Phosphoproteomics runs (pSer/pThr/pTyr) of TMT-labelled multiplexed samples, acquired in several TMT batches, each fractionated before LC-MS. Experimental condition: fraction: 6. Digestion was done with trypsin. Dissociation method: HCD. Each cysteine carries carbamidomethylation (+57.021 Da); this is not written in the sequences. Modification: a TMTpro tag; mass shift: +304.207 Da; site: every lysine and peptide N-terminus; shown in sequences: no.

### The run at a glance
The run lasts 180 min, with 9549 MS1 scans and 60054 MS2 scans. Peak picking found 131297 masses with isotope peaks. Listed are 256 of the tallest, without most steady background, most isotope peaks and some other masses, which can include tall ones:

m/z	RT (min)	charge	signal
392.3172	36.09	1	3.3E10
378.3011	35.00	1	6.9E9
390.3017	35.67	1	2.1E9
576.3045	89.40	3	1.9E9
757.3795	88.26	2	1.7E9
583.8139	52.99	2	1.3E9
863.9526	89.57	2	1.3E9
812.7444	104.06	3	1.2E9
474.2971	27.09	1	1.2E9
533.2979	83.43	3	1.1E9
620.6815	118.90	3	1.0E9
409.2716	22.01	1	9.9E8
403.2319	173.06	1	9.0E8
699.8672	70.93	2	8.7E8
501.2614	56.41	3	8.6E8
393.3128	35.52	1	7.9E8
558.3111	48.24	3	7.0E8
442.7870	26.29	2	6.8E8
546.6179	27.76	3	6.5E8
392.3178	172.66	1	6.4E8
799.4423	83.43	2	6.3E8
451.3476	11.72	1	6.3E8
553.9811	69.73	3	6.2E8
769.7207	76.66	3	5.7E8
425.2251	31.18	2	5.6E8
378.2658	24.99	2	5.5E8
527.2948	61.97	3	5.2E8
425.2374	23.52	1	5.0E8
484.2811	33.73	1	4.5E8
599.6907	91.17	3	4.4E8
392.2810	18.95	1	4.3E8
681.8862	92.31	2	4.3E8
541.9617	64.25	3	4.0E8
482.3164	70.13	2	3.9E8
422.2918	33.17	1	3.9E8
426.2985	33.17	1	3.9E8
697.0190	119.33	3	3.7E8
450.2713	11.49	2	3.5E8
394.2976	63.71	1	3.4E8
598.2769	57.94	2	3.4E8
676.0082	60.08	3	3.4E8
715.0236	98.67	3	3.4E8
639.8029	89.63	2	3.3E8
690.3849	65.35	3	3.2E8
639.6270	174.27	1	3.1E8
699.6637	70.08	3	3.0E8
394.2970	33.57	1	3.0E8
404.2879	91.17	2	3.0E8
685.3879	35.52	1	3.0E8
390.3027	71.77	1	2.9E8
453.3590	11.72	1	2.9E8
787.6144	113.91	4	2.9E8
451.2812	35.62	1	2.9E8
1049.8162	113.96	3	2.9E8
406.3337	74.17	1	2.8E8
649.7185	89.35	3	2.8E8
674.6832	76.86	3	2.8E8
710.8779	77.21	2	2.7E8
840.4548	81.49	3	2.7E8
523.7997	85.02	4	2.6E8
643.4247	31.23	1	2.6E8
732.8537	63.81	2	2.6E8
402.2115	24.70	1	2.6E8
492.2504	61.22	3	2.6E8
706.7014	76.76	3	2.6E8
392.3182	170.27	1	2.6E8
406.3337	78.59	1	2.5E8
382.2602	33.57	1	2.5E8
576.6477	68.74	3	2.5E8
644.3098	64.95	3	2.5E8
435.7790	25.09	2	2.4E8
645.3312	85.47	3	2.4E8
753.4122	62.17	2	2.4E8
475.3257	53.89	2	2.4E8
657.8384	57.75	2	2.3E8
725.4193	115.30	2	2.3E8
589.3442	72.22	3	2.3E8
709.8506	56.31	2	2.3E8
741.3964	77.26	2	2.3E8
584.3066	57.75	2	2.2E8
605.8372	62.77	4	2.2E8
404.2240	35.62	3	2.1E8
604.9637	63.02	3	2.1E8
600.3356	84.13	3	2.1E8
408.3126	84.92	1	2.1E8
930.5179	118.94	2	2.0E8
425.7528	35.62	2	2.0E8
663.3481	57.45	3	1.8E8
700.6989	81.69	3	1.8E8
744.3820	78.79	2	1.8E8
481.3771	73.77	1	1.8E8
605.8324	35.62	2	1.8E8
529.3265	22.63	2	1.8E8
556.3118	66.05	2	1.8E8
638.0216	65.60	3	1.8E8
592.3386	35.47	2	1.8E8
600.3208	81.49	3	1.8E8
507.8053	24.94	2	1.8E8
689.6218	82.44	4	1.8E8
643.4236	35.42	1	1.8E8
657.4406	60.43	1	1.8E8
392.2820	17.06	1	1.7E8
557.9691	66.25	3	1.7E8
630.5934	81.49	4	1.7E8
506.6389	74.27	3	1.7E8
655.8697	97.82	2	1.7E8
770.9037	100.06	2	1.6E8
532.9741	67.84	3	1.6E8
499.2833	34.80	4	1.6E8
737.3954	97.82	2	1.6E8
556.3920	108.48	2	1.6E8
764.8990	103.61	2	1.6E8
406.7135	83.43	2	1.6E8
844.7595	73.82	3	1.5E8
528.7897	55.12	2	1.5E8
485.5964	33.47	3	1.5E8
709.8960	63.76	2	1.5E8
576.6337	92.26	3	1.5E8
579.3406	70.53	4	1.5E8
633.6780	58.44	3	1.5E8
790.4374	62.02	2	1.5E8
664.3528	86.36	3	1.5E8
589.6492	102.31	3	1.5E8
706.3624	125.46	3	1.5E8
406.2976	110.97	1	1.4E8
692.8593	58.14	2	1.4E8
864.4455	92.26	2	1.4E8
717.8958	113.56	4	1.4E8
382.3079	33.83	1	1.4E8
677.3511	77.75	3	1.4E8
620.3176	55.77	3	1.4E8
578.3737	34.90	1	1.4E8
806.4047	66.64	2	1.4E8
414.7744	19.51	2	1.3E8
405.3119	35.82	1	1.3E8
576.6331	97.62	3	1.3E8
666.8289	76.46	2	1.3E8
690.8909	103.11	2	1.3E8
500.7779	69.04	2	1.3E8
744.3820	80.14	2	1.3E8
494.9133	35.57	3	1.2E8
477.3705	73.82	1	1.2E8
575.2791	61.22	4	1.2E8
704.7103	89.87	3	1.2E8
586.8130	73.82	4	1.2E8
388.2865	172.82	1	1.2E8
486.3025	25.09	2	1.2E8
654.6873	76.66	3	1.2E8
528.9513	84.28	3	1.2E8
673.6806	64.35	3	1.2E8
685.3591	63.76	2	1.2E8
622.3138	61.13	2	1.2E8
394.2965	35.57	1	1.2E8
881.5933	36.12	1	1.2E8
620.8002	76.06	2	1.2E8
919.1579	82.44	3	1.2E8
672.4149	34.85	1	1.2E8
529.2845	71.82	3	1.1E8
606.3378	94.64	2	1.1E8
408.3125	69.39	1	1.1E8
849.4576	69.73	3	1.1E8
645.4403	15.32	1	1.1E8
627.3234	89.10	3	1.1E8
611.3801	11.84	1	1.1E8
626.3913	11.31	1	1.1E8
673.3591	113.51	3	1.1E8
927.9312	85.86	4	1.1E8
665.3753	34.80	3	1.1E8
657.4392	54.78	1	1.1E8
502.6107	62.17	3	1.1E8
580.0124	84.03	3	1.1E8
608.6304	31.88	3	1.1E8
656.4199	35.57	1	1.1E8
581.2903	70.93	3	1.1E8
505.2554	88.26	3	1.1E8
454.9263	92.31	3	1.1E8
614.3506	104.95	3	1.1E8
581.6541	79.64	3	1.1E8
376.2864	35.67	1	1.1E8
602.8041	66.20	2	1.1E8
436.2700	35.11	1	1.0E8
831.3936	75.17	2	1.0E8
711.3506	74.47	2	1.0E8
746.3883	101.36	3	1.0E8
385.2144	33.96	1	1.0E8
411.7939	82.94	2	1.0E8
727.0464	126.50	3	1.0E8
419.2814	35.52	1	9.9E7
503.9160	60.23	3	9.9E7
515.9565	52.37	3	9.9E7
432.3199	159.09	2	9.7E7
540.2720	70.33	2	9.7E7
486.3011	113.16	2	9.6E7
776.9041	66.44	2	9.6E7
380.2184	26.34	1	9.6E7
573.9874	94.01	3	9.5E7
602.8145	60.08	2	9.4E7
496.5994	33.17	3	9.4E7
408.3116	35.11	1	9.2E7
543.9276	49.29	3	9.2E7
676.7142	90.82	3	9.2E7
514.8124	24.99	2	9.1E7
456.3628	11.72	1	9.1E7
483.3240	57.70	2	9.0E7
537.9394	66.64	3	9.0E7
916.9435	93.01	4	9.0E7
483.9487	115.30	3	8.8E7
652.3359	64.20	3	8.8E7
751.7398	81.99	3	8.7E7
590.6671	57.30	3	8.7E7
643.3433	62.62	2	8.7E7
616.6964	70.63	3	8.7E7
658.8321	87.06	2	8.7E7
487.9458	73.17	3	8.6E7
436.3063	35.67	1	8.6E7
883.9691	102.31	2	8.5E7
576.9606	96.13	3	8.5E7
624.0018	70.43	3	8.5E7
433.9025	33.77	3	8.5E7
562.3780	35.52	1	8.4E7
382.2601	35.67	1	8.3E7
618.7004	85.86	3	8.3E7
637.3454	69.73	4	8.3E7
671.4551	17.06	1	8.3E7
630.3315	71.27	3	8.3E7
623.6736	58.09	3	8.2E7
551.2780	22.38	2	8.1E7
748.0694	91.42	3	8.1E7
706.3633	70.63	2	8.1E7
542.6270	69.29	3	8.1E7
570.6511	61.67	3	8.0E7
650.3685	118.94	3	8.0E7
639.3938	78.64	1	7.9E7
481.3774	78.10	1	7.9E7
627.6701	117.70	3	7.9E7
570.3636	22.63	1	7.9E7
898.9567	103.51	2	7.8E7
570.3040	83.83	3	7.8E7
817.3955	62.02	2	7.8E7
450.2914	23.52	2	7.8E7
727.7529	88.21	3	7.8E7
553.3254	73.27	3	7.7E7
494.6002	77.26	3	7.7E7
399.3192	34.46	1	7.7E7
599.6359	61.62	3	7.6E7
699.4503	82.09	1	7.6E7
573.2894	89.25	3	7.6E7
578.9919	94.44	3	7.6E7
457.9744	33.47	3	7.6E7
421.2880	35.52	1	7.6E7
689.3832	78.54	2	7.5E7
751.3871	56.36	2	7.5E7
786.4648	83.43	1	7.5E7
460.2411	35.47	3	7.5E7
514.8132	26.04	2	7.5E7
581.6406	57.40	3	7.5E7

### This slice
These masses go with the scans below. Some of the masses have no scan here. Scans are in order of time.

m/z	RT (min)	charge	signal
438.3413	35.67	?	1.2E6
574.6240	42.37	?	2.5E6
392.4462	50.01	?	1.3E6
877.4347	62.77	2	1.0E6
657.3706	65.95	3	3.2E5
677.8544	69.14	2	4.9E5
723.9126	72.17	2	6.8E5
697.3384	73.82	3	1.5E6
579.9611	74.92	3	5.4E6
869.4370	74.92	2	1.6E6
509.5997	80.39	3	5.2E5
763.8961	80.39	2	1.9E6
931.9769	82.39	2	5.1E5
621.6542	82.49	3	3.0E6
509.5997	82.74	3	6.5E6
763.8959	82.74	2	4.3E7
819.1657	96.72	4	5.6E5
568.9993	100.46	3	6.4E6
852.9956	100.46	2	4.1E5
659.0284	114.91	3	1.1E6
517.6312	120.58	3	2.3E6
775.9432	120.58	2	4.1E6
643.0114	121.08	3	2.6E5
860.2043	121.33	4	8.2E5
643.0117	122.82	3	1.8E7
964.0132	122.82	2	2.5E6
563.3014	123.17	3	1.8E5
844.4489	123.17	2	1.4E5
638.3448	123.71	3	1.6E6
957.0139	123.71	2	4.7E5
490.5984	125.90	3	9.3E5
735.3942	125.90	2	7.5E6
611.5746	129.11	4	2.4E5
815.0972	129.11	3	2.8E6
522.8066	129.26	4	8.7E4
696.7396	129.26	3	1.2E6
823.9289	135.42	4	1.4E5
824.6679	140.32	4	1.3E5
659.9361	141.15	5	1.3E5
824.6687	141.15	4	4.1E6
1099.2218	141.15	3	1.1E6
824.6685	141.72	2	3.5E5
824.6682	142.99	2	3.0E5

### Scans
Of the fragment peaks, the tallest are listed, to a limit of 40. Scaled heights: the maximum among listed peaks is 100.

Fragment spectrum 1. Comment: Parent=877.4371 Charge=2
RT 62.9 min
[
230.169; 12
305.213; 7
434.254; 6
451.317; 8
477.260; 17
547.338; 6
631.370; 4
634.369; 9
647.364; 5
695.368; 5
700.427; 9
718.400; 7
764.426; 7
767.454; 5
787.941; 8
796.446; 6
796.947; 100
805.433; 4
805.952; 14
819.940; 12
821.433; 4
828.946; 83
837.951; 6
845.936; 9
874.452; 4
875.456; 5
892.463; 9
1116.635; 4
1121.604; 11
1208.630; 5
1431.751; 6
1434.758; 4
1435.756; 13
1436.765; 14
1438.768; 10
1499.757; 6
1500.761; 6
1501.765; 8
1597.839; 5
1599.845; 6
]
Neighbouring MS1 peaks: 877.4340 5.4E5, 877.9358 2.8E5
Marked peaks: 451.317: y1 +K, 477.260: b2 +GD, 647.364: b4 +LG, 718.400: b5 +A, 805.433: b6 +S, 892.463: b7 +S, 764.426: y4-H3PO4, 874.452: b7-H2O, 305.213: cleaved tag, 875.456: b7-H2O isotope
Proposed sequence: GDLGASSPS(ph)M(ox)K [75%]; GDLGASS(ph)PSM(ox)K [10%]; another sequence or form [15%]
Too few site-determining ions to place the modification firmly.

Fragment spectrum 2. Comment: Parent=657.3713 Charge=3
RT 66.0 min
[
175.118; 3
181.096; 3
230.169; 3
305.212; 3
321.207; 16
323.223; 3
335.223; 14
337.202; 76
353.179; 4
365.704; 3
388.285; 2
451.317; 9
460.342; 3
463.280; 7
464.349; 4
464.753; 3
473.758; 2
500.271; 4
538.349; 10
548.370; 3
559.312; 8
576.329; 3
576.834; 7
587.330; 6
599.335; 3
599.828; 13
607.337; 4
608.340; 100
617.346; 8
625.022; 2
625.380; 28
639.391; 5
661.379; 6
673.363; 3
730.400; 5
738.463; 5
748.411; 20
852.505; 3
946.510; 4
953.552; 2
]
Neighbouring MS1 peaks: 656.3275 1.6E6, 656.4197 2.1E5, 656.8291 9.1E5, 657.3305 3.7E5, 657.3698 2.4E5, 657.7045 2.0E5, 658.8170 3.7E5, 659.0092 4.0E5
Marked peaks: 451.317: y1 +K, 538.349: y2 +S, 625.380: y3 +S, 738.463: y4 +I, 852.505: y5 +N, 953.552: y6 +T, 463.280: b2 +SA, 661.379: b4 +PT, 748.411: b5 +S, 946.510: b7 +PT, 730.400: b5-H2O, 305.212: cleaved tag
Proposed sequence: SAPTSPTATNISSK [99%]

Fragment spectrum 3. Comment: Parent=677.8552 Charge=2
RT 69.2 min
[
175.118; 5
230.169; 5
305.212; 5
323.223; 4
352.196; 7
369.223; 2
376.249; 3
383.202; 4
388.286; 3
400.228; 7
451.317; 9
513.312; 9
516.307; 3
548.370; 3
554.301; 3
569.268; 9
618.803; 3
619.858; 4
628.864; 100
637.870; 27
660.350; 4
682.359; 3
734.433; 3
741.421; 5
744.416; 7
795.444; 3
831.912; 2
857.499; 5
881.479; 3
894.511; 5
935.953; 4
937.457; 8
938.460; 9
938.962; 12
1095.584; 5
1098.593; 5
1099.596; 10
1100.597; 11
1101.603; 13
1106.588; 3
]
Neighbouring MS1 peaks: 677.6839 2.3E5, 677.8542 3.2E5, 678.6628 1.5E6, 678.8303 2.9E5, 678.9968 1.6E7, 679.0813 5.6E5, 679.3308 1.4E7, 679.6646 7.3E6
Marked peaks: 175.118: y1 +R, 400.228: y3 +PQ, 513.312: y4 +L, 741.421: y6 +VE, 376.249: b1 +A, 383.202: y3-NH3, 881.479: y8-H3PO4, 516.307: b3-H3PO4, 744.416: b5-H3PO4, 857.499: b6-H3PO4, 937.457: b6-H2O, 628.864: precursor-H3PO4++, 305.212: cleaved tag, 938.460: b6-H2O isotope
Proposed sequence: AAS(ph)VELPQR [98%]

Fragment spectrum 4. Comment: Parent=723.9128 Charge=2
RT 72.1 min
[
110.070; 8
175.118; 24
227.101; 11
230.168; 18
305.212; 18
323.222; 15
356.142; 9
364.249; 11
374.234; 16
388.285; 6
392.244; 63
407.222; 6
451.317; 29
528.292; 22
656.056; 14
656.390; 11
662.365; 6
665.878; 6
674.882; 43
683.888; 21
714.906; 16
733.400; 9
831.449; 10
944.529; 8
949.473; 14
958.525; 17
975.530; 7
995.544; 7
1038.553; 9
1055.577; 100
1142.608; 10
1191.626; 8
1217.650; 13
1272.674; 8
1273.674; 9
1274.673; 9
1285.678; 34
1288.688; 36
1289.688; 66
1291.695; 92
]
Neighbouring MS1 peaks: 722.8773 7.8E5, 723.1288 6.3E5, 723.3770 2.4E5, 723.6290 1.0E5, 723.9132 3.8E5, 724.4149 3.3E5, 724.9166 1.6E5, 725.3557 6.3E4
Marked peaks: 175.118: y1 +R, 958.525: y9, 1055.577: y10 +P, 528.292: y10++, 392.244: b1 +S, 831.449: b6, 944.529: b7 +L, 1038.553: y10-NH3, 364.249: a1, 714.906: precursor-H2O++, 305.212: cleaved tag
Proposed sequence: SPPTSGLQSLR [99%]

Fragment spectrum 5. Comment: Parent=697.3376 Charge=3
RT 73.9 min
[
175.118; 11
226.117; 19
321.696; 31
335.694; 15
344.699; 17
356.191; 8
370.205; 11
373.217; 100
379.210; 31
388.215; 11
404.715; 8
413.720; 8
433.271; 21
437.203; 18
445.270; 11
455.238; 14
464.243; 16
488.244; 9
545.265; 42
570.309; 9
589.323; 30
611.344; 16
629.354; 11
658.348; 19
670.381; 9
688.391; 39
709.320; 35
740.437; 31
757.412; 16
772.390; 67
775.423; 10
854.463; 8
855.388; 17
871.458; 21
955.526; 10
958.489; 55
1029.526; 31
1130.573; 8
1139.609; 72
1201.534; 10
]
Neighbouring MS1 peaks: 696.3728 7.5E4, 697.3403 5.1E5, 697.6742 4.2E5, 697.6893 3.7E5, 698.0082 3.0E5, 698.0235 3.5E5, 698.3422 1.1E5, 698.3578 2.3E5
Marked peaks: 175.118: y1 +R, 373.217: y3 +PT, 488.244: y4 +D, 545.265: y5 +G, 658.348: y6 +L, 772.390: y7 +N, 871.458: y8 +V, 958.489: y9 +S, 1029.526: y10 +A, 1130.573: y11 +T, 433.271: b1 +Q, 356.191: y3-NH3, 589.323: b3-H3PO4, 688.391: b4-H3PO4, 775.423: b5-H3PO4, 855.388: b5-H2O, 1201.534: b9-H2O
Proposed sequence: QS(ph)SVSSTASVNLGDPTR [55%]; QSS(ph)VSSTASVNLGDPTR [40%]
Too few site-determining ions to place the modification firmly.

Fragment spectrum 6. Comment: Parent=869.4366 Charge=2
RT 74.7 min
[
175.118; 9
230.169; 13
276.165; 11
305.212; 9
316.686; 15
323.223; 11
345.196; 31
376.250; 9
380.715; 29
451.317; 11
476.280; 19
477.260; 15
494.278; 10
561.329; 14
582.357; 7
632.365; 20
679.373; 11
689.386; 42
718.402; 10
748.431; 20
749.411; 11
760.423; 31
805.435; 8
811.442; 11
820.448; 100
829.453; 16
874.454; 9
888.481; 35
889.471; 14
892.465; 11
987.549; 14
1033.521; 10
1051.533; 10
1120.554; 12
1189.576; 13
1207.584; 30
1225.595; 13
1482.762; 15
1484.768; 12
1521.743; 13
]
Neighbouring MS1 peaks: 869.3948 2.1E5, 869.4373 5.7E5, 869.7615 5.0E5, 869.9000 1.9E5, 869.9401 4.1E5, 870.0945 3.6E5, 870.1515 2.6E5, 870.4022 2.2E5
Marked peaks: 451.317: y1 +K, 582.357: y2 +M, 477.260: b2 +GD, 718.402: b5 +LGA, 805.435: b6 +S, 892.465: b7 +S, 748.431: y4-H3PO4, 874.454: b7-H2O, 1189.576: b10-H3PO4, 820.448: precursor-H3PO4++, 305.212: cleaved tag
Proposed sequence: GDLGASSPS(ph)MK [90%]; GDLGASS(ph)PSMK [5%]
Too few site-determining ions to place the modification firmly.

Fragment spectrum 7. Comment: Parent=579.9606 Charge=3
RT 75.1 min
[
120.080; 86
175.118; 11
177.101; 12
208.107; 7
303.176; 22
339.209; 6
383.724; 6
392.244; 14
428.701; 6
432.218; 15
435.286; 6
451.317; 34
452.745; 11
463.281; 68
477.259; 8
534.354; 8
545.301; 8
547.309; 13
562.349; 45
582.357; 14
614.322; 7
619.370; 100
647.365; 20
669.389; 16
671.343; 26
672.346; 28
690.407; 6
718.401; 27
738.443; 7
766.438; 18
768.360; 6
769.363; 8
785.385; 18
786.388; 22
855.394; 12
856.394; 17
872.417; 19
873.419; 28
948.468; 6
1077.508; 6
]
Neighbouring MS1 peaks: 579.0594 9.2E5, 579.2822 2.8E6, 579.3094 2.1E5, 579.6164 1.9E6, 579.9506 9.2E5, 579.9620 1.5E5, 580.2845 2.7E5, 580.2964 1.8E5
Same neutral mass as scan 6, in a different charge state and at about the same time. A modification may sit on another residue here, which would move the fragments between the two sites. Shared peaks include scan 6's b2, b5, y1 and y2.
Marked peaks: 451.317: y1 +K, 582.357: y2 +M, 669.389: y3 +S, 766.438: y4 +P, 383.724: y4++, 477.259: b2 +GD, 647.365: b4 +LG, 718.401: b5 +A, 562.349: a3, 619.370: a4, 690.407: a5
Proposed sequence: GDLGASS(ph)PSMK [80%]; GDLGAS(ph)SPSMK [15%]
Too few site-determining ions to place the modification firmly.

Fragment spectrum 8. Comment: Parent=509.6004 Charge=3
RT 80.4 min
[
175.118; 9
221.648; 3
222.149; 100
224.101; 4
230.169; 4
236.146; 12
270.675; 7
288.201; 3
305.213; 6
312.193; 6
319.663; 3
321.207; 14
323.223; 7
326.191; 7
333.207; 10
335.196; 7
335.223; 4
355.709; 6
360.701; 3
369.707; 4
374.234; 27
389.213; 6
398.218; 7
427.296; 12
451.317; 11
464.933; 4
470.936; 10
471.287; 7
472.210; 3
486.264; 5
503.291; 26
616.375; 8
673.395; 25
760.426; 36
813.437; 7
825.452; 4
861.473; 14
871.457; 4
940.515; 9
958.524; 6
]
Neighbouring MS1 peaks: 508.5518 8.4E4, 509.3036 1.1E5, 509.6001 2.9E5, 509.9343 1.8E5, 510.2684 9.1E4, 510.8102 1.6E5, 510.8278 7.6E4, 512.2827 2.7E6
Compared with scan 4, the neutral mass is about 79.97 Da heavier. Recurring here: that scan's y1 and y9. Shifted by that mass: scan 4's b1 to 472.210.
Marked peaks: 175.118: y1 +R, 288.201: y2 +L, 503.291: y4 +QS, 616.375: y5 +L, 673.395: y6 +G, 760.426: y7 +S, 861.473: y8 +T, 958.524: y9 +P, 472.210: b1 +S(ph), 486.264: y4-NH3, 940.515: y9-H2O, 471.287: b2-H3PO4, 813.437: b6-H3PO4, 305.213: cleaved tag
Proposed sequence: S(ph)PPTSGLQSLR [99%]

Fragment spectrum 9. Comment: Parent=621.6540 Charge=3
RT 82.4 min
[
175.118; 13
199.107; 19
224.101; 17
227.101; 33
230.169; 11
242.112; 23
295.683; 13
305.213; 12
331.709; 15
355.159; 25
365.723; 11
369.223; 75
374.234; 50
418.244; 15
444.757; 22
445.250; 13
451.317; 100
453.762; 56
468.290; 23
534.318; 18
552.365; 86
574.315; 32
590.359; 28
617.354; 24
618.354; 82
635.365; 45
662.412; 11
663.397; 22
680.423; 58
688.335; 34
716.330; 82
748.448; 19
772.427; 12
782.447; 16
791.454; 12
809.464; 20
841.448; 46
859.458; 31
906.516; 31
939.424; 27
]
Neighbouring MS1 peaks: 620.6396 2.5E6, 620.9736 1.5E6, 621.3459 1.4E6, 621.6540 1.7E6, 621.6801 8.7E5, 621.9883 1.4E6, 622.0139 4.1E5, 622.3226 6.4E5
Marked peaks: 451.317: y1 +K, 552.365: y2 +T, 680.423: y3 +Q, 809.464: y4 +E, 906.516: y5 +P, 453.762: y5++, 574.315: y8++ +PGS, 716.330: b3 +S(ph)PF, 662.412: y3-H2O, 663.397: y3-NH3, 331.709: y3-H2O++, 791.454: y4-H2O, 444.757: y5-H2O++, 445.250: y5-NH3++, 618.354: b3-H3PO4, 772.427: b5-H3PO4, 859.458: b6-H3PO4, 939.424: b6-H2O, 688.335: a3, 199.107: int PE-CO, 224.101: int PGS-H2O, 227.101: int PE, 242.112: int PGS, 355.159: int PEQ, 305.213: cleaved tag
Proposed sequence: S(ph)PFPGSPEQTK [99%]

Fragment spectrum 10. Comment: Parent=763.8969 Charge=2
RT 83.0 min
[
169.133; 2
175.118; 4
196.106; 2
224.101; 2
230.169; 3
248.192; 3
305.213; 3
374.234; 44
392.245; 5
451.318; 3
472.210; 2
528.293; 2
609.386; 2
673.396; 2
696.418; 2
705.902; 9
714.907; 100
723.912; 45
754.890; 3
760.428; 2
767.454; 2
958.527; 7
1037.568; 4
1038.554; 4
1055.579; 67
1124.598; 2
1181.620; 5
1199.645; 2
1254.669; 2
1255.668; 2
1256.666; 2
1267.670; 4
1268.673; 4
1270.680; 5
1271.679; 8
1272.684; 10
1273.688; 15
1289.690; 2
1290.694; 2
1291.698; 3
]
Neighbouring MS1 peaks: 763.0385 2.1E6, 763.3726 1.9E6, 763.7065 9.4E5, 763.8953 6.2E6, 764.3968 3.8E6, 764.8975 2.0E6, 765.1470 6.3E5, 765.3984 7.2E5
Same neutral mass as scan 8, in a different charge state, but 3 min later. Shared peaks include that scan's b1, y1, y6, y7 and y9.
Marked peaks: 175.118: y1 +R, 673.396: y6, 760.428: y7 +S, 958.527: y9 +PT, 1055.579: y10 +P, 528.293: y10++, 472.210: b1 +S(ph), 1037.568: y10-H2O, 1038.554: y10-NH3, 714.907: precursor-H3PO4++, 754.890: precursor-H2O++, 305.213: cleaved tag
Proposed sequence: S(ph)PPTSGLQSLR [99%]

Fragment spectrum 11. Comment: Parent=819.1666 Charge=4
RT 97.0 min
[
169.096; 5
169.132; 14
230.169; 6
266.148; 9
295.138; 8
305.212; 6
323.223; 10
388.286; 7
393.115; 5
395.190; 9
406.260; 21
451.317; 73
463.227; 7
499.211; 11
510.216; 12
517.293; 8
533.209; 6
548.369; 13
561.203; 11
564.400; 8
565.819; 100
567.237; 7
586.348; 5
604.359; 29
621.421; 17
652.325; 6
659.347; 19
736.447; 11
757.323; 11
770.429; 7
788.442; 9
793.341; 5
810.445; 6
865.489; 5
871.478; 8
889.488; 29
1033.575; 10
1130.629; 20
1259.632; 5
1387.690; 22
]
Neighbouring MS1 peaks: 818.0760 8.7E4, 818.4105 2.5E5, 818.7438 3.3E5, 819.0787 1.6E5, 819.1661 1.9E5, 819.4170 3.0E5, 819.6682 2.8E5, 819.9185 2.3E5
Marked peaks: 451.317: y1 +K, 564.400: y2 +I, 621.421: y3 +G, 736.447: y4 +D, 865.489: y5 +E, 1033.575: y7 +PA, 517.293: y7++, 1130.629: y8 +P, 565.819: y8++, 406.260: b1 +T, 604.359: b3 +PT, 788.442: b5 +PS, 889.488: b6 +T, 1259.632: b10, 1387.690: b11 +Q, 586.348: b3-H2O, 770.429: b5-H2O, 871.478: b6-H2O, 169.096: int PA, 266.148: int PAP, 393.115: int PNT(ph), 395.190: int PPAE, 499.211: int PGDTQ, 510.216: int PPAED, 561.203: int PNT(ph)PA, 567.237: int PPAEDG, 305.212: cleaved tag
Proposed sequence: TPTPSTPGDTQPNT(ph)PAPVPPAEDGIK [99%]

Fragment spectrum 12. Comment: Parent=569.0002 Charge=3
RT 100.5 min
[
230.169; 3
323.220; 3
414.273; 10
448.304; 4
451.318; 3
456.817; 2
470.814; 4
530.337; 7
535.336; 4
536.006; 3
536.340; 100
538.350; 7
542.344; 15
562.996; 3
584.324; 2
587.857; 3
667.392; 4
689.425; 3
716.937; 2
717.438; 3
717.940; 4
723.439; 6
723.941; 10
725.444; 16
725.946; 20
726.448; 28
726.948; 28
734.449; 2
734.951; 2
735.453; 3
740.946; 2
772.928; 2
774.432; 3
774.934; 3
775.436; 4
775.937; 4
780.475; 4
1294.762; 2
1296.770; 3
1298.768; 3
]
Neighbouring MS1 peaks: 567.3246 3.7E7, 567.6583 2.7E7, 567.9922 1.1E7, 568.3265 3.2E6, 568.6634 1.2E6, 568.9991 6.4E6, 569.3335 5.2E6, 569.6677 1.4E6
Marked peaks: 451.318: y1 +K, 538.350: y2 +S, 667.392: y3 +E, 780.475: y4 +L, 323.220: b3++ +ALR, 584.324: b7++, 414.273: b5-H3PO4++, 470.814: b6-H3PO4++, 535.336: b7-H3PO4++, 536.340: precursor-H3PO4+++, 562.996: precursor-H2O+++
Proposed sequence: ALRLS(ph)LESK [98%]

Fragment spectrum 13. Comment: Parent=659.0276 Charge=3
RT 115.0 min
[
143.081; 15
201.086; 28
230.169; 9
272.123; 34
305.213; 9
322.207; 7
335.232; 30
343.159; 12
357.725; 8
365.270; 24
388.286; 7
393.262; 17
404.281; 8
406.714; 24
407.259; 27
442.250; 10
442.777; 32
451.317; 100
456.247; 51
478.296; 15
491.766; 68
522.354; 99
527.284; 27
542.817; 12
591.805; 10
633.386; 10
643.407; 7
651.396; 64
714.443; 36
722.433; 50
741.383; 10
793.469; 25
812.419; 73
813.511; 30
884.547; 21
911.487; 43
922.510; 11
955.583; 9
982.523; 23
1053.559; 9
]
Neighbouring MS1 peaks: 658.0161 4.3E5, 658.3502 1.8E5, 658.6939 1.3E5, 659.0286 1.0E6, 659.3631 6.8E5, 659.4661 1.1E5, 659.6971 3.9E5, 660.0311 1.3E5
Marked peaks: 451.317: y1 +K, 522.354: y2 +A, 651.396: y3 +E, 722.433: y4 +A, 793.469: y5 +A, 922.510: y6 +E, 404.281: b1 +V, 741.383: b4 +LS(ph)G, 812.419: b5 +A, 911.487: b6 +V, 982.523: b7 +A, 1053.559: b8 +A, 633.386: y3-H2O, 643.407: b4-H3PO4, 714.443: b5-H3PO4, 813.511: b6-H3PO4, 884.547: b7-H3PO4, 955.583: b8-H3PO4, 143.081: int AA, 201.086: int AE, 272.123: int AAE, 343.159: int AAEA, 305.213: cleaved tag
Proposed sequence: VLS(ph)GAVAAEAAEAK [90%]

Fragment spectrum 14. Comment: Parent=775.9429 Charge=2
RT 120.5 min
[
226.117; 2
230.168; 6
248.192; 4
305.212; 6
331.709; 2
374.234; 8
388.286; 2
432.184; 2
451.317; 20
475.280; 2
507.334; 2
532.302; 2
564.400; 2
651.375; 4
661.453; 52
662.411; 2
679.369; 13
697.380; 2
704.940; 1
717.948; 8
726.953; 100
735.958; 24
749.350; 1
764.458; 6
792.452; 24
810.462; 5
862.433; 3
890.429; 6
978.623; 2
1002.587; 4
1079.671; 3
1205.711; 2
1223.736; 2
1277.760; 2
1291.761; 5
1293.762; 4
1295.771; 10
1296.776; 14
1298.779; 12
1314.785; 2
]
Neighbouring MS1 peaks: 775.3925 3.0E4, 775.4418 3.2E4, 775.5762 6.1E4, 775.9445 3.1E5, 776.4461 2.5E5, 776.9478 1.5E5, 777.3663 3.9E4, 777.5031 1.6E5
Marked peaks: 451.317: y1 +K, 564.400: y2 +I, 661.453: y3 +P, 978.623: y6 +GFI, 1079.671: y7 +T, 890.429: b5, 475.280: b2-H3PO4, 532.302: b3-H3PO4, 679.369: b4-H3PO4, 792.452: b5-H3PO4, 1002.587: b7-H3PO4, 862.433: a5, 726.953: precursor-H3PO4++, 305.212: cleaved tag
Proposed sequence: S(ph)TGFIPIK [99%]

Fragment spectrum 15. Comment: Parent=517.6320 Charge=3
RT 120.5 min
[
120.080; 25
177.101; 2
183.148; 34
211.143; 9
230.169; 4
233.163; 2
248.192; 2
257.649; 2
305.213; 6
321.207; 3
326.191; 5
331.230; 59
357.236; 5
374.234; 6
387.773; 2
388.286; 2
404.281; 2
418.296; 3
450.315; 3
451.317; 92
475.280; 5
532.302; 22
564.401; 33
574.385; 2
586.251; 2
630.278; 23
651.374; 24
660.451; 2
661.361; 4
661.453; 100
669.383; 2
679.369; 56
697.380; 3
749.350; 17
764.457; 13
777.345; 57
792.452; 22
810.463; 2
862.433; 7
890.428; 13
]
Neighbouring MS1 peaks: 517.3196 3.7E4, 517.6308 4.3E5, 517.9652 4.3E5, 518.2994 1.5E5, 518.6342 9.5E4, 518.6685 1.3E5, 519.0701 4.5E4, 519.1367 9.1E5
The same neutral mass as scan 14, at another charge and at about the same time. Shared peaks include scan 14's b5, y1, y2 and y3.
Marked peaks: 451.317: y1 +K, 564.401: y2 +I, 661.453: y3 +P, 331.230: y3++, 387.773: y4++ +I, 630.278: b3 +S(ph)TG, 777.345: b4 +F, 890.428: b5 +I, 475.280: b2-H3PO4, 532.302: b3-H3PO4, 679.369: b4-H3PO4, 792.452: b5-H3PO4, 749.350: a4, 862.433: a5, 183.148: int IP-CO, 211.143: int IP, 120.080: F immonium, 305.213: cleaved tag
Proposed sequence: S(ph)TGFIPIK [80%]; ST(ph)GFIPIK [15%]
Too few site-determining ions to place the modification firmly.

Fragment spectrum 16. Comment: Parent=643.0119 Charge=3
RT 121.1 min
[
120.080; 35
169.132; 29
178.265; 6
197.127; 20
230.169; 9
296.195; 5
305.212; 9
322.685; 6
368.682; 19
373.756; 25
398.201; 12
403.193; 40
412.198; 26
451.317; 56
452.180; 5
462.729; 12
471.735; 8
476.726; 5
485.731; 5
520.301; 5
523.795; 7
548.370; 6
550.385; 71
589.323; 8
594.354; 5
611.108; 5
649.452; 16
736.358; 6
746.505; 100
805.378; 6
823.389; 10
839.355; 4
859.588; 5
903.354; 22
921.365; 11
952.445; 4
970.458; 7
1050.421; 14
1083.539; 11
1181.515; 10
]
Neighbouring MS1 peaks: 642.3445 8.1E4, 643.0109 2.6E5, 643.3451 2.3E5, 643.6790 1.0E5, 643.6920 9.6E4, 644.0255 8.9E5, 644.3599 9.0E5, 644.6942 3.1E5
Marked peaks: 451.317: y1 +K, 550.385: y2 +V, 649.452: y3 +V, 746.505: y4 +P, 373.756: y4++, 859.588: y5 +L, 520.301: b2 +TN, 921.365: b5 +S(ph)M(ox)S, 1181.515: b7 +FL, 589.323: b3-H3PO4, 736.358: b4-H3PO4, 823.389: b5-H3PO4, 903.354: b5-H2O, 970.458: b6-H3PO4, 1050.421: b6-H2O, 1083.539: b7-H3PO4, 169.132: int PV-CO, 197.127: int PV, 296.195: int PVV, 120.080: F immonium, 305.212: cleaved tag
Proposed sequence: TNS(ph)M(ox)SFLPVVK [95%]

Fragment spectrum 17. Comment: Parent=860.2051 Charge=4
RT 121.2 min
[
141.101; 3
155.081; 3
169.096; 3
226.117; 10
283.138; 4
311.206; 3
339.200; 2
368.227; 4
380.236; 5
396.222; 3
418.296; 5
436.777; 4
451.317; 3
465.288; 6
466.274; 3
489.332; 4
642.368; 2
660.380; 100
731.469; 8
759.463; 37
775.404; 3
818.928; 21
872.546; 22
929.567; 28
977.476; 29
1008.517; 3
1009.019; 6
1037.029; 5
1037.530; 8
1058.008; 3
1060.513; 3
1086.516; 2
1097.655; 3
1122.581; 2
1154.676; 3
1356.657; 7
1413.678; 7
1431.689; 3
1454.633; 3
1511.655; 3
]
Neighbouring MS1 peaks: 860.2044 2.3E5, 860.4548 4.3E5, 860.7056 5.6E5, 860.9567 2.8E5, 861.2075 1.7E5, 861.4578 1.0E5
Marked peaks: 466.274: y4, 660.380: y6 +PP, 775.404: y7 +D, 818.928: y15++, 418.296: b1 +L, 489.332: b2 +A, 759.463: b6, 872.546: b7 +L, 929.567: b8 +G, 1097.655: b10 +PA, 1154.676: b11 +G, 1008.517: y10-H2O, 1037.029: y20-H3PO4++, 731.469: a6, 141.101: int PA-CO, 155.081: int GP, 169.096: int PA, 226.117: int GPA, 283.138: int GPAG, 339.200: int LGPA, 396.222: int PAGLG, 1037.530: y20-H3PO4++ isotope
Proposed sequence: LAGGGVLGPAGLGPAQT(ph)PPYRPGPPDPPPPPR [85%]; another sequence or form [15%]

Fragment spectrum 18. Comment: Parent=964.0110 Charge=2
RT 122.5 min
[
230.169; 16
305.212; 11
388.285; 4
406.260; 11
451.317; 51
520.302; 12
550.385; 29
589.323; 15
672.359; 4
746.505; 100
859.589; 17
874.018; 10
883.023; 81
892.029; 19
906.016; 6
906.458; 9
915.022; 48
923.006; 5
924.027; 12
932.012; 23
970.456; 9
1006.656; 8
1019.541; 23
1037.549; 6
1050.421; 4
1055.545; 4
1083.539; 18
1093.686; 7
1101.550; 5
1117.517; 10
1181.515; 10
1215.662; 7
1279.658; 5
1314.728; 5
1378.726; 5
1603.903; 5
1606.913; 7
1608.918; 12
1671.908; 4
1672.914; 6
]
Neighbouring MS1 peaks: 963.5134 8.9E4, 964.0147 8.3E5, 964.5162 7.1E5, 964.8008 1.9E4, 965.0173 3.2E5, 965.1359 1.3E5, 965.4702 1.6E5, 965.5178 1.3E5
Same neutral mass as scan 16, in a different charge state. Recurring here: scan 16's b2, b7, y1, y2, y4 and y5.
Marked peaks: 451.317: y1 +K, 550.385: y2 +V, 746.505: y4 +PV, 859.589: y5 +L, 1006.656: y6 +F, 1093.686: y7 +S, 406.260: b1 +T, 520.302: b2 +N, 1181.515: b7, 589.323: b3-H3PO4, 970.456: b6-H3PO4, 1050.421: b6-H2O, 1083.539: b7-H3PO4, 1117.517: b7-CH4SO, 1279.658: b9-H3PO4, 1378.726: b10-H3PO4, 915.022: precursor-H3PO4++, 932.012: precursor-CH4SO++, 305.212: cleaved tag
Proposed sequence: TNS(ph)M(ox)SFLPVVK [99%]

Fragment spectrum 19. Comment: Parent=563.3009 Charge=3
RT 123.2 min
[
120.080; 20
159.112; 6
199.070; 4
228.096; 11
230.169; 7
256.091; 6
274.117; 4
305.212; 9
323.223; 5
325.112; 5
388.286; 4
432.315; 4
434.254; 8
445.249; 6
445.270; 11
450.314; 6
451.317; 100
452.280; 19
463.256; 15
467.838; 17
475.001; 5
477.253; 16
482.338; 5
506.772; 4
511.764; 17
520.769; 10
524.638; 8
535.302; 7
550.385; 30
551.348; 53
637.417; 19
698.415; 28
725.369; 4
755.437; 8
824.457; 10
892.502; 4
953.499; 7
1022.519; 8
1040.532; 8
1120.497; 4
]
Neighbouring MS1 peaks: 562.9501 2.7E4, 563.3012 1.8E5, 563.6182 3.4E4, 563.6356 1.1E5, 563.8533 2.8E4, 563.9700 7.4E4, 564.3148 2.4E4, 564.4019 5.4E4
Marked peaks: 451.317: y1 +K, 550.385: y2 +V, 637.417: y3 +S, 452.280: b1 +F, 551.348: b2 +V, 698.415: b3 +F, 755.437: b4 +G, 892.502: y6-H3PO4, 824.457: b5-H3PO4, 953.499: b6-H3PO4, 1040.532: b7-H3PO4, 1120.497: b7-H2O, 120.080: F immonium, 305.212: cleaved tag
Proposed sequence: FVFGS(ph)ESVK [99%]

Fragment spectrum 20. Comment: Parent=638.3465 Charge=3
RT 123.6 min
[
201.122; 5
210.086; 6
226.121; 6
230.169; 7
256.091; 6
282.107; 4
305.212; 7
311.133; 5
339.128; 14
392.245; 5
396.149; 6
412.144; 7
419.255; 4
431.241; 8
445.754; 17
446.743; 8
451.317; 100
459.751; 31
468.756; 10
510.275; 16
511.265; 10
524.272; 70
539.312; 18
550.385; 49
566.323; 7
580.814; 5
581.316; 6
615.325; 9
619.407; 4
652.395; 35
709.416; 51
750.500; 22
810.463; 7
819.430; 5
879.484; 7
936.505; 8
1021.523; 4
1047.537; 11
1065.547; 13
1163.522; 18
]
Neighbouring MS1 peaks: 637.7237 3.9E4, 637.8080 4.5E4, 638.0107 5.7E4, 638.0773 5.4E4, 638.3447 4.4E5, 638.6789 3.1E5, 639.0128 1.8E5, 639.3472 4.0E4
Marked peaks: 451.317: y1 +K, 550.385: y2 +V, 750.500: y4 +LS, 392.245: b1 +S, 539.312: b2 +F, 652.395: b3 +L, 709.416: b4 +G, 810.463: b5 +T, 1163.522: b8 +S(ph)GE, 619.407: y3-H2O, 879.484: b6-H3PO4, 936.505: b7-H3PO4, 1065.547: b8-H3PO4, 201.122: int LS, 305.212: cleaved tag
Proposed sequence: SFLGTS(ph)GELSVK [98%]

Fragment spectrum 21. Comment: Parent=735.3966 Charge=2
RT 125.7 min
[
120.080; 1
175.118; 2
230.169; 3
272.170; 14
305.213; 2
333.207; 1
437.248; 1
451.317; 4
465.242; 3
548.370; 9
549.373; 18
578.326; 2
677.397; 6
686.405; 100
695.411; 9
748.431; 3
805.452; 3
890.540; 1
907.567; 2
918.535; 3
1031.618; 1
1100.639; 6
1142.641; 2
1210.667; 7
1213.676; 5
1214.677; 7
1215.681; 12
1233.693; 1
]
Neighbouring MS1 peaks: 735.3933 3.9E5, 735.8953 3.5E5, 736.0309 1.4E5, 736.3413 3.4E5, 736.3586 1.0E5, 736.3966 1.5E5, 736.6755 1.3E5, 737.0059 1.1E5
Marked peaks: 175.118: y1 +R, 272.170: y2 +P, 465.242: b1 +C, 578.326: b2 +L, 677.397: b3 +V, 748.431: b4 +A, 805.452: b5 +G, 918.535: b6 +L, 1031.618: b7 +L, 695.411: y7-H3PO4, 907.567: y9-H3PO4, 1100.639: b8-H3PO4, 437.248: a1, 890.540: a6, 686.405: precursor-H3PO4++, 305.213: cleaved tag
Proposed sequence: CLVAGLLS(ph)PR [99%]

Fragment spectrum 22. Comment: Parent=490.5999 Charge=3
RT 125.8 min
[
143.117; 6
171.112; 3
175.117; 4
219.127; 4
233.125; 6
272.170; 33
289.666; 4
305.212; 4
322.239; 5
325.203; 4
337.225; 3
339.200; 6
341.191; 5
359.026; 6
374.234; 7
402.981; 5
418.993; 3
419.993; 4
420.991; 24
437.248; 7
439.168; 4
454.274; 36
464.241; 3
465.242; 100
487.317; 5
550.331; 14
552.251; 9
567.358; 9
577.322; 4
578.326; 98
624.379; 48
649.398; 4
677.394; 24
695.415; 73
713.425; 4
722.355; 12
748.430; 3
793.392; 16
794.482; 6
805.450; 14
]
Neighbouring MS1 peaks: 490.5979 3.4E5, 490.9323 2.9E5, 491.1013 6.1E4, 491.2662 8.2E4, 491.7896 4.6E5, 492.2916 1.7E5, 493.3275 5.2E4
The same neutral mass as scan 21, at another charge and at about the same time. The peaks in common include scan 21's b1, b2, b3, b4, b5, y1 and y2.
Marked peaks: 175.117: y1 +R, 272.170: y2 +P, 439.168: y3 +S(ph), 552.251: y4 +L, 722.355: y6 +GL, 793.392: y7 +A, 465.242: b1 +C, 578.326: b2 +L, 677.394: b3 +V, 748.430: b4 +A, 805.450: b5 +G, 341.191: y3-H3PO4, 454.274: y4-H3PO4, 567.358: y5-H3PO4, 624.379: y6-H3PO4, 695.415: y7-H3PO4, 794.482: y8-H3PO4, 437.248: a1, 550.331: a2, 649.398: a3, 143.117: int VA-CO, 171.112: int VA, 305.212: cleaved tag
Proposed sequence: CLVAGLLS(ph)PR [98%]

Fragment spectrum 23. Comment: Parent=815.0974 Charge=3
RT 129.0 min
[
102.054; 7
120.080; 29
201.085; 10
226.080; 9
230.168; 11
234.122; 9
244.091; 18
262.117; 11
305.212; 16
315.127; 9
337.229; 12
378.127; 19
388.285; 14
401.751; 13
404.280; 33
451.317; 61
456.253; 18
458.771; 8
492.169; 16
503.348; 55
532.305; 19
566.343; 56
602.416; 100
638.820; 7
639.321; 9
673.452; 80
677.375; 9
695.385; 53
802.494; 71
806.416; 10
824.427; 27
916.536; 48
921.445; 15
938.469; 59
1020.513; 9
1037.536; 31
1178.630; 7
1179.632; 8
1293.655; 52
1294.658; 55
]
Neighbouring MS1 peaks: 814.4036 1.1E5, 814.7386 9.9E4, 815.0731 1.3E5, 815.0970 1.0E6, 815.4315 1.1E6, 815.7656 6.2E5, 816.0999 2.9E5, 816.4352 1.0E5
Marked peaks: 451.317: y1 +K, 566.343: y2 +D, 695.385: y3 +E, 824.427: y4 +E, 938.469: y5 +N, 1037.536: y6 +V, 404.280: b1 +V, 503.348: b2 +V, 602.416: b3 +V, 673.452: b4 +A, 802.494: b5 +E, 916.536: b6 +N, 1178.630: b8 +FD, 1293.655: b9 +D, 677.375: y3-H2O, 806.416: y4-H2O, 201.085: int AE, 226.080: int EN-H2O, 234.122: int NF-CO, 244.091: int EN, 262.117: int NF, 315.127: int AEN, 378.127: int FDD, 492.169: int NFDD, 102.054: E immonium, 120.080: F immonium, 305.212: cleaved tag, 1179.632: b8 isotope, 1294.658: b9 isotope
Proposed sequence: VVVAENFDDIVNEEDK [99%]

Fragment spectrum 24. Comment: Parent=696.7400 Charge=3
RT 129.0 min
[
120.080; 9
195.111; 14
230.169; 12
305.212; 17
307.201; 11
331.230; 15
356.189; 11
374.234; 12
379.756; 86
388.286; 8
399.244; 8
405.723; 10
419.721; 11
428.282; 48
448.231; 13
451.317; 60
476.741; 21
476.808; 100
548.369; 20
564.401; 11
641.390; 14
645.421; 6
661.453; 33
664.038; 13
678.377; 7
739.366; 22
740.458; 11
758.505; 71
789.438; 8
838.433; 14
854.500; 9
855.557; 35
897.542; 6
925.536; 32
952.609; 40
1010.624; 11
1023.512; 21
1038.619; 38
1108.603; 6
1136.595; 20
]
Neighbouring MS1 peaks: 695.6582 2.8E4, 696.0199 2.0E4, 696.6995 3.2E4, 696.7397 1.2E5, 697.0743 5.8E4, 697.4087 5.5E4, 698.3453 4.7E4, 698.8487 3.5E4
Marked peaks: 451.317: y1 +K, 564.401: y2 +I, 661.453: y3 +P, 331.230: y3++, 758.505: y4 +P, 379.756: y4++, 855.557: y5 +P, 428.282: y5++, 952.609: y6 +P, 476.808: y6++, 739.366: b4, 838.433: b5 +V, 1023.512: b8 +GGA, 1136.595: b9 +L, 641.390: b4-H3PO4, 740.458: b5-H3PO4, 854.500: b7-H3PO4, 925.536: b8-H3PO4, 1038.619: b9-H3PO4, 1108.603: a9, 195.111: int PP, 305.212: cleaved tag
Proposed sequence: S(ph)GPIVGGALPPPPIK [98%]

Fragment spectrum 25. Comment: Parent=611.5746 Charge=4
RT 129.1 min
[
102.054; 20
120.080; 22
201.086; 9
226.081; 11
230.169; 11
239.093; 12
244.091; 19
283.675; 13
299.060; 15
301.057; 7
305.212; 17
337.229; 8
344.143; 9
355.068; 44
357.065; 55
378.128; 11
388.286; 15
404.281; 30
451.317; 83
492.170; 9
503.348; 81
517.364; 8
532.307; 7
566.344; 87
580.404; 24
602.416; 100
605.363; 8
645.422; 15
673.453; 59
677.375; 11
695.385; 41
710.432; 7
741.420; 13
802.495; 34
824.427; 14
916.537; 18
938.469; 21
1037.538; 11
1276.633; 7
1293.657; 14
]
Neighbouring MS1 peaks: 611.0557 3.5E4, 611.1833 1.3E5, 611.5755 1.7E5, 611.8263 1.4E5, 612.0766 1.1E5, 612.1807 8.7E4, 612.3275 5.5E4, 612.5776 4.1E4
The same neutral mass as scan 23, at another charge and at about the same time. The peaks in common include that scan's b6, b9, y1, y2, y3, y4, y5 and y6.
Marked peaks: 451.317: y1 +K, 566.344: y2 +D, 283.675: y2++, 695.385: y3 +E, 824.427: y4 +E, 938.469: y5 +N, 1037.538: y6 +V, 404.281: b1 +V, 503.348: b2 +V, 602.416: b3 +V, 673.453: b4 +A, 802.495: b5 +E, 916.537: b6 +N, 1293.657: b9 +FDD, 677.375: y3-H2O, 1276.633: b9-NH3, 201.086: int AE, 226.081: int EN-H2O, 244.091: int EN, 344.143: int DDI, 378.128: int FDD, 492.170: int NFDD, 102.054: E immonium, 120.080: F immonium, 305.212: cleaved tag
Proposed sequence: VVVAENFDDIVNEEDK [99%]

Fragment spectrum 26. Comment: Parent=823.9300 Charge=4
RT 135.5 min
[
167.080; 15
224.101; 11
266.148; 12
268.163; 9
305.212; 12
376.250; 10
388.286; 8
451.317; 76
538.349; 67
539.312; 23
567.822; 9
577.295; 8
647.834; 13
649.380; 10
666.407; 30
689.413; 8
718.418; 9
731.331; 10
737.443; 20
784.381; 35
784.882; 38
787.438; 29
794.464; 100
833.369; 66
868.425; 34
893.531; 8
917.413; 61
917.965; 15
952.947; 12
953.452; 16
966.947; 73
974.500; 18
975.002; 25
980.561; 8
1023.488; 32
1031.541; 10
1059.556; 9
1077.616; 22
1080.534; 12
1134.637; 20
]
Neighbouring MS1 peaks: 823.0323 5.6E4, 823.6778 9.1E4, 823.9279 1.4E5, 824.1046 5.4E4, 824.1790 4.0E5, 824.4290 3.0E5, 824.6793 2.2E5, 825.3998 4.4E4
Marked peaks: 451.317: y1 +K, 538.349: y2 +S, 666.407: y3 +Q, 737.443: y4 +A, 794.464: y5 +G, 893.531: y6 +V, 980.561: y7 +S, 1077.616: y8 +P, 539.312: y8++, 1134.637: y9 +G, 567.822: y9++, 376.250: b1 +A, 718.418: b4 +GWV, 833.369: b12++, 917.413: b14++ +PA, 966.947: b15++ +V, 1023.488: b16++ +L, 649.380: y3-NH3, 787.438: b5-H3PO4, 647.834: b9-H3PO4++, 731.331: b10-H2O++, 784.381: b12-H3PO4++, 868.425: b14-H3PO4++, 917.965: b15-H3PO4++, 974.500: b16-H3PO4++, 1059.556: b18-H3PO4++, 268.163: int PAV, 305.212: cleaved tag, 784.882: b12-H3PO4++ isotope, 975.002: b16-H3PO4++ isotope
Proposed sequence: AGWVS(ph)PCHLSGEPAVLLGPSVGAQSK [98%]

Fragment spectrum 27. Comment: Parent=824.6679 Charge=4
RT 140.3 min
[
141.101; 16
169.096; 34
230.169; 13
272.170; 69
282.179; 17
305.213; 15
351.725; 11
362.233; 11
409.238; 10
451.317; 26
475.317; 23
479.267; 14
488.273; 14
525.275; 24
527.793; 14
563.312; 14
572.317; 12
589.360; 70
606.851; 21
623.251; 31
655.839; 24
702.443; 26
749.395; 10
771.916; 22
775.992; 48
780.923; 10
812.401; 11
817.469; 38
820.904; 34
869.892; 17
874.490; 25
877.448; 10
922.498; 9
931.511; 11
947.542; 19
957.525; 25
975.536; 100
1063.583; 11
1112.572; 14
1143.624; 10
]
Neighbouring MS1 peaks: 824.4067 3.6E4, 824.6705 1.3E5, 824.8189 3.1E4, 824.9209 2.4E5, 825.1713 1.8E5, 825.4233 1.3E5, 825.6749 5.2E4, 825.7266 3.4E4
Marked peaks: 272.170: y2 +PR, 623.251: y5 +PSS(ph), 655.839: y9++, 869.892: y13++, 362.233: b1 +G, 475.317: b2 +L, 589.360: b3 +N, 702.443: b4 +L, 817.469: b5 +D, 874.490: b6 +G, 975.536: b7 +T, 1143.624: b9 +PA, 525.275: y5-H3PO4, 606.851: y9-H3PO4++, 820.904: y13-H3PO4++, 877.448: y14-H3PO4++, 957.525: b7-H2O, 947.542: a7, 141.101: int PA-CO, 169.096: int PA, 282.179: int PAL, 305.213: cleaved tag
Proposed sequence: GLNLDGTPALSTLGGFS(ph)PASKPSS(ph)PR [85%]; GLNLDGTPALSTLGGFS(ph)PASKPS(ph)SPR [5%]
Too few site-determining ions to place the modification firmly.

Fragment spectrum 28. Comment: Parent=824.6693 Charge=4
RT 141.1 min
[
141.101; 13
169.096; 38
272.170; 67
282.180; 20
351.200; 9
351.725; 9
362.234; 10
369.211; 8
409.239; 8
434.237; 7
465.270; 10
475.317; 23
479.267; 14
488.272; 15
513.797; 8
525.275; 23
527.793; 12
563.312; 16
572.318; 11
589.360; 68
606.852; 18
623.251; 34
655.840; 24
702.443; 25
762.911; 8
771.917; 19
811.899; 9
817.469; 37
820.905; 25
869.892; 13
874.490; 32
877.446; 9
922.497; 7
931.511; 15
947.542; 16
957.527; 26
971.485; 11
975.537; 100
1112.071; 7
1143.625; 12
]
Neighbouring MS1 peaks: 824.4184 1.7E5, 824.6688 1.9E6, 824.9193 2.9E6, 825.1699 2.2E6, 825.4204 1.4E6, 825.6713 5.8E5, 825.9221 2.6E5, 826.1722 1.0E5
Same precursor as scan 27. Recurring here: that scan's b5, b6, b7, b9, y2, y5, y9++ and y13++.
Marked peaks: 272.170: y2 +PR, 623.251: y5 +PSS(ph), 655.840: y9++, 869.892: y13++, 362.234: b1 +G, 475.317: b2 +L, 589.360: b3 +N, 702.443: b4 +L, 817.469: b5 +D, 874.490: b6 +G, 975.537: b7 +T, 1143.625: b9 +PA, 525.275: y5-H3PO4, 606.852: y9-H3PO4++, 820.905: y13-H3PO4++, 877.446: y14-H3PO4++, 971.485: y16-H3PO4++, 1112.071: y19-H3PO4++, 957.527: b7-H2O, 947.542: a7, 141.101: int PA-CO, 169.096: int PA, 282.180: int PAL, 369.211: int PALS
Proposed sequence: GLNLDGTPALSTLGGFS(ph)PASKPSS(ph)PR [90%]; GLNLDGTPALSTLGGFS(ph)PASKPS(ph)SPR [5%]
Too few site-determining ions to place the modification firmly.

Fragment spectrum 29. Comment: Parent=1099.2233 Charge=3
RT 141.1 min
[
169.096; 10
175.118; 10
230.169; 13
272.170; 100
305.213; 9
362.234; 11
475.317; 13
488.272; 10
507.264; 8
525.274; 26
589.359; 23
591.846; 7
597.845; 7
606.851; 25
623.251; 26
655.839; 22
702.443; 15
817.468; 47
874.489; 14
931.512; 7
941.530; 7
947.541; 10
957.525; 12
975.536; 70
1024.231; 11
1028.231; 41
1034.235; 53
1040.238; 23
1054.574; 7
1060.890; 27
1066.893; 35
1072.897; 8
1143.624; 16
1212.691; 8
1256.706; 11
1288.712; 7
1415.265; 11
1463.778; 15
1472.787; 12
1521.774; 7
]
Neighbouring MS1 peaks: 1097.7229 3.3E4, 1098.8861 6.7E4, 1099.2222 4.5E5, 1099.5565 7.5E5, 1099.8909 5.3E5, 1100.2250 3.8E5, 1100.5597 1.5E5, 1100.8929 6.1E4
The same neutral mass as scan 28, in a different charge state and at about the same time. Shared peaks include that scan's b4, b5, b6, b7, b9, y2, y5 and y9++.
Marked peaks: 175.118: y1 +R, 272.170: y2 +P, 623.251: y5 +PSS(ph), 655.839: y9++, 362.234: b1 +G, 475.317: b2 +L, 589.359: b3 +N, 702.443: b4 +L, 817.468: b5 +D, 874.489: b6 +G, 975.536: b7 +T, 1143.624: b9 +PA, 1256.706: b10 +L, 525.274: y5-H3PO4, 1212.691: y9-H3PO4, 606.851: y9-H3PO4++, 957.525: b7-H2O, 1054.574: b8-H2O, 947.541: a7, 169.096: int PA, 305.213: cleaved tag
Proposed sequence: GLNLDGTPALSTLGGFS(ph)PASKPSS(ph)PR [75%]; GLNLDGTPALS(ph)TLGGFSPASKPSS(ph)PR [10%]; GLNLDGTPALST(ph)LGGFSPASKPSS(ph)PR [5%]; GLNLDGTPALSTLGGFS(ph)PASKPS(ph)SPR [5%]
Too few site-determining ions to place the modification firmly.

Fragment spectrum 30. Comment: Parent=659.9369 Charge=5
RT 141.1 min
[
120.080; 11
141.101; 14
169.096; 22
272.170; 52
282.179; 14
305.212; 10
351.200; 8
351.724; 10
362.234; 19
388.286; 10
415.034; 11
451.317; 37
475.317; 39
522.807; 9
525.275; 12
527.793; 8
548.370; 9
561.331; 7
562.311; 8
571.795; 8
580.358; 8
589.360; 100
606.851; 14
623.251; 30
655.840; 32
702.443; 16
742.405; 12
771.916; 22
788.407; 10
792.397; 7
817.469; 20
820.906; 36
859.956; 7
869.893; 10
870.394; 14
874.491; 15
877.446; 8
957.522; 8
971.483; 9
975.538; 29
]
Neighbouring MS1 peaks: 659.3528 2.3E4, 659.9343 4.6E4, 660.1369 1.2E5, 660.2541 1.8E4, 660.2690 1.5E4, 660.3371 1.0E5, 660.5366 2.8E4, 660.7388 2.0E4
Same neutral mass as scan 28, at another charge and at about the same time. The peaks in common include scan 28's b4, b5, b6, b7, y2, y5, y9++ and y13++.
Marked peaks: 272.170: y2 +PR, 623.251: y5 +PSS(ph), 571.795: y7++ +SK, 655.840: y9++ +PA, 869.893: y13++, 362.234: b1 +G, 475.317: b2 +L, 589.360: b3 +N, 702.443: b4 +L, 817.469: b5 +D, 874.491: b6 +G, 975.538: b7 +T, 525.275: y5-H3PO4, 522.807: y7-H3PO4++, 606.851: y9-H3PO4++, 792.397: y12-H3PO4++, 820.906: y13-H3PO4++, 877.446: y14-H3PO4++, 971.483: y16-H3PO4++, 957.522: b7-H2O, 141.101: int PA-CO, 169.096: int PA, 282.179: int PAL, 120.080: F immonium, 305.212: cleaved tag, 870.394: y13++ isotope
Proposed sequence: GLNLDGTPALSTLGGFS(ph)PASKPSS(ph)PR [90%]; GLNLDGTPALSTLGGFS(ph)PASKPS(ph)SPR [5%]
Too few site-determining ions to place the modification firmly.

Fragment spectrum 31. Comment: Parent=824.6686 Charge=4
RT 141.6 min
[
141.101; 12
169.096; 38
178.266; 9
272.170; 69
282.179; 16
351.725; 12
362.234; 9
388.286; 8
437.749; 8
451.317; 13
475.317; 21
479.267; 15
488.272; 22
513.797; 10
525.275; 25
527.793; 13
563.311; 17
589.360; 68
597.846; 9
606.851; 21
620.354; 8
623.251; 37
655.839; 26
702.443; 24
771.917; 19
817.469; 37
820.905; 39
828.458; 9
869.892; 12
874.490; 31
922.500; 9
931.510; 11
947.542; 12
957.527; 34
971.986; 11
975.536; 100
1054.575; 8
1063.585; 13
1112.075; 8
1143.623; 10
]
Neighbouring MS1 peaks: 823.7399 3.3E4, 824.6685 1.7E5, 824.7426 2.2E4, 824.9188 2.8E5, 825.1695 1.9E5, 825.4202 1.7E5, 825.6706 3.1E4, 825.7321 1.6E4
Same precursor as scan 27. Shared peaks include that scan's b5, b6, b7, b9, y2, y5, y9++ and y13++.
Marked peaks: 272.170: y2 +PR, 623.251: y5 +PSS(ph), 655.839: y9++, 869.892: y13++, 362.234: b1 +G, 475.317: b2 +L, 589.360: b3 +N, 702.443: b4 +L, 817.469: b5 +D, 874.490: b6 +G, 975.536: b7 +T, 1143.623: b9 +PA, 525.275: y5-H3PO4, 606.851: y9-H3PO4++, 820.905: y13-H3PO4++, 1112.075: y19-H3PO4++, 957.527: b7-H2O, 1054.575: b8-H2O, 947.542: a7, 141.101: int PA-CO, 169.096: int PA, 282.179: int PAL
Proposed sequence: GLNLDGTPALSTLGGFS(ph)PASKPSS(ph)PR [85%]; GLNLDGTPALSTLGGFS(ph)PASKPS(ph)SPR [5%]
Too few site-determining ions to place the modification firmly.

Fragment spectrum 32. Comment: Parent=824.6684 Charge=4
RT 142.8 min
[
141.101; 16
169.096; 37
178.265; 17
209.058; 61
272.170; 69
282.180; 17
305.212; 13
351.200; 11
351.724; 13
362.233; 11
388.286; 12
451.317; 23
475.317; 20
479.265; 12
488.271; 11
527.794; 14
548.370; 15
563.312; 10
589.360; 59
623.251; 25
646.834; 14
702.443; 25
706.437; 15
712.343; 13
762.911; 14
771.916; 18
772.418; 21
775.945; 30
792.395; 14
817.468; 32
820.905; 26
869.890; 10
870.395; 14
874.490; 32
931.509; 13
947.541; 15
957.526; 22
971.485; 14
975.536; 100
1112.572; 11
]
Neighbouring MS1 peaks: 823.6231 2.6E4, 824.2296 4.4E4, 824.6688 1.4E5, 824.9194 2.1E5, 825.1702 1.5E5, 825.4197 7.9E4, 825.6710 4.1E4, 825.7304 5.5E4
Same precursor as scan 31. A modification may sit on another residue here, which would move the fragments between the two sites. The peaks in common include that scan's b3, b4, b5, b6, b7, y2, y5 and y13++.
Marked peaks: 272.170: y2 +PR, 623.251: y5 +PSS(ph), 869.890: y13++, 362.233: b1 +G, 475.317: b2 +L, 589.360: b3 +N, 702.443: b4 +L, 817.468: b5 +D, 874.490: b6 +G, 975.536: b7 +T, 646.834: y9-H3PO4++, 792.395: y12-H3PO4++, 820.905: y13-H3PO4++, 971.485: y16-H3PO4++, 957.526: b7-H2O, 947.541: a7, 141.101: int PA-CO, 169.096: int PA, 282.180: int PAL, 305.212: cleaved tag, 870.395: y13++ isotope
Proposed sequence: GLNLDGTPALSTLGGFSPAS(ph)KPSS(ph)PR [65%]; GLNLDGTPALSTLGGFS(ph)PASKPSS(ph)PR [15%]; GLNLDGTPALSTLGGFSPASKPS(ph)S(ph)PR [10%]
Too few site-determining ions to place the modification firmly.

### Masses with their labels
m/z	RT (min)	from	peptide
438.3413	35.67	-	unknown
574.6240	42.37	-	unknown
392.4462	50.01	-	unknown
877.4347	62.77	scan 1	GDLGASSPS(ph)M(ox)K (site uncertain)
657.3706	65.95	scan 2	SAPTSPTATNISSK
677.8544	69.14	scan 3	AAS(ph)VELPQR
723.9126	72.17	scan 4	SPPTSGLQSLR
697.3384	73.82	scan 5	QS(ph)SVSSTASVNLGDPTR (site uncertain)
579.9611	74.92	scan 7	GDLGASS(ph)PSMK (site uncertain)
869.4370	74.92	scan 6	GDLGASSPS(ph)MK (site uncertain)
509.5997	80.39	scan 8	S(ph)PPTSGLQSLR
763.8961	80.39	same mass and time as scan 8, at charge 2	S(ph)PPTSGLQSLR
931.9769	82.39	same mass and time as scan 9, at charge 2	S(ph)PFPGSPEQTK
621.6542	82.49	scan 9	S(ph)PFPGSPEQTK
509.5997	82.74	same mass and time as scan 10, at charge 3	S(ph)PPTSGLQSLR
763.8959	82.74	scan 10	S(ph)PPTSGLQSLR
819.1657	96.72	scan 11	TPTPSTPGDTQPNT(ph)PAPVPPAEDGIK
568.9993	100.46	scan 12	ALRLS(ph)LESK
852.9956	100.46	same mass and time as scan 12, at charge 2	ALRLS(ph)LESK
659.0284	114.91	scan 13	VLS(ph)GAVAAEAAEAK
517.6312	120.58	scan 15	S(ph)TGFIPIK (site uncertain)
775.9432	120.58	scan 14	S(ph)TGFIPIK
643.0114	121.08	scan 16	TNS(ph)M(ox)SFLPVVK
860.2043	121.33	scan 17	LAGGGVLGPAGLGPAQT(ph)PPYRPGPPDPPPPPR
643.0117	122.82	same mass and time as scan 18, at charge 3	TNS(ph)M(ox)SFLPVVK
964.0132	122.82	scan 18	TNS(ph)M(ox)SFLPVVK
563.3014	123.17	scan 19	FVFGS(ph)ESVK
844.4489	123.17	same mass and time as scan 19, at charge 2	FVFGS(ph)ESVK
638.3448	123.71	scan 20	SFLGTS(ph)GELSVK
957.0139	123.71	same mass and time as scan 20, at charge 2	SFLGTS(ph)GELSVK
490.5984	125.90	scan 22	CLVAGLLS(ph)PR
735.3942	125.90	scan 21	CLVAGLLS(ph)PR
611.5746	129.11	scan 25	VVVAENFDDIVNEEDK
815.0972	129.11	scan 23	VVVAENFDDIVNEEDK
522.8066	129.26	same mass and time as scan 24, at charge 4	S(ph)GPIVGGALPPPPIK
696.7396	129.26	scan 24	S(ph)GPIVGGALPPPPIK
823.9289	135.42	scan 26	AGWVS(ph)PCHLSGEPAVLLGPSVGAQSK
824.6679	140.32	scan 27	GLNLDGTPALSTLGGFS(ph)PASKPSS(ph)PR (site uncertain)
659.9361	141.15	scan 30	GLNLDGTPALSTLGGFS(ph)PASKPSS(ph)PR (site uncertain)
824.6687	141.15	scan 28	GLNLDGTPALSTLGGFS(ph)PASKPSS(ph)PR (site uncertain)
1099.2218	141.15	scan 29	GLNLDGTPALSTLGGFS(ph)PASKPSS(ph)PR (site uncertain)
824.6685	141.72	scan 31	GLNLDGTPALSTLGGFS(ph)PASKPSS(ph)PR (site uncertain)
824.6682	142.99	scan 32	GLNLDGTPALSTLGGFSPAS(ph)KPSS(ph)PR (site uncertain)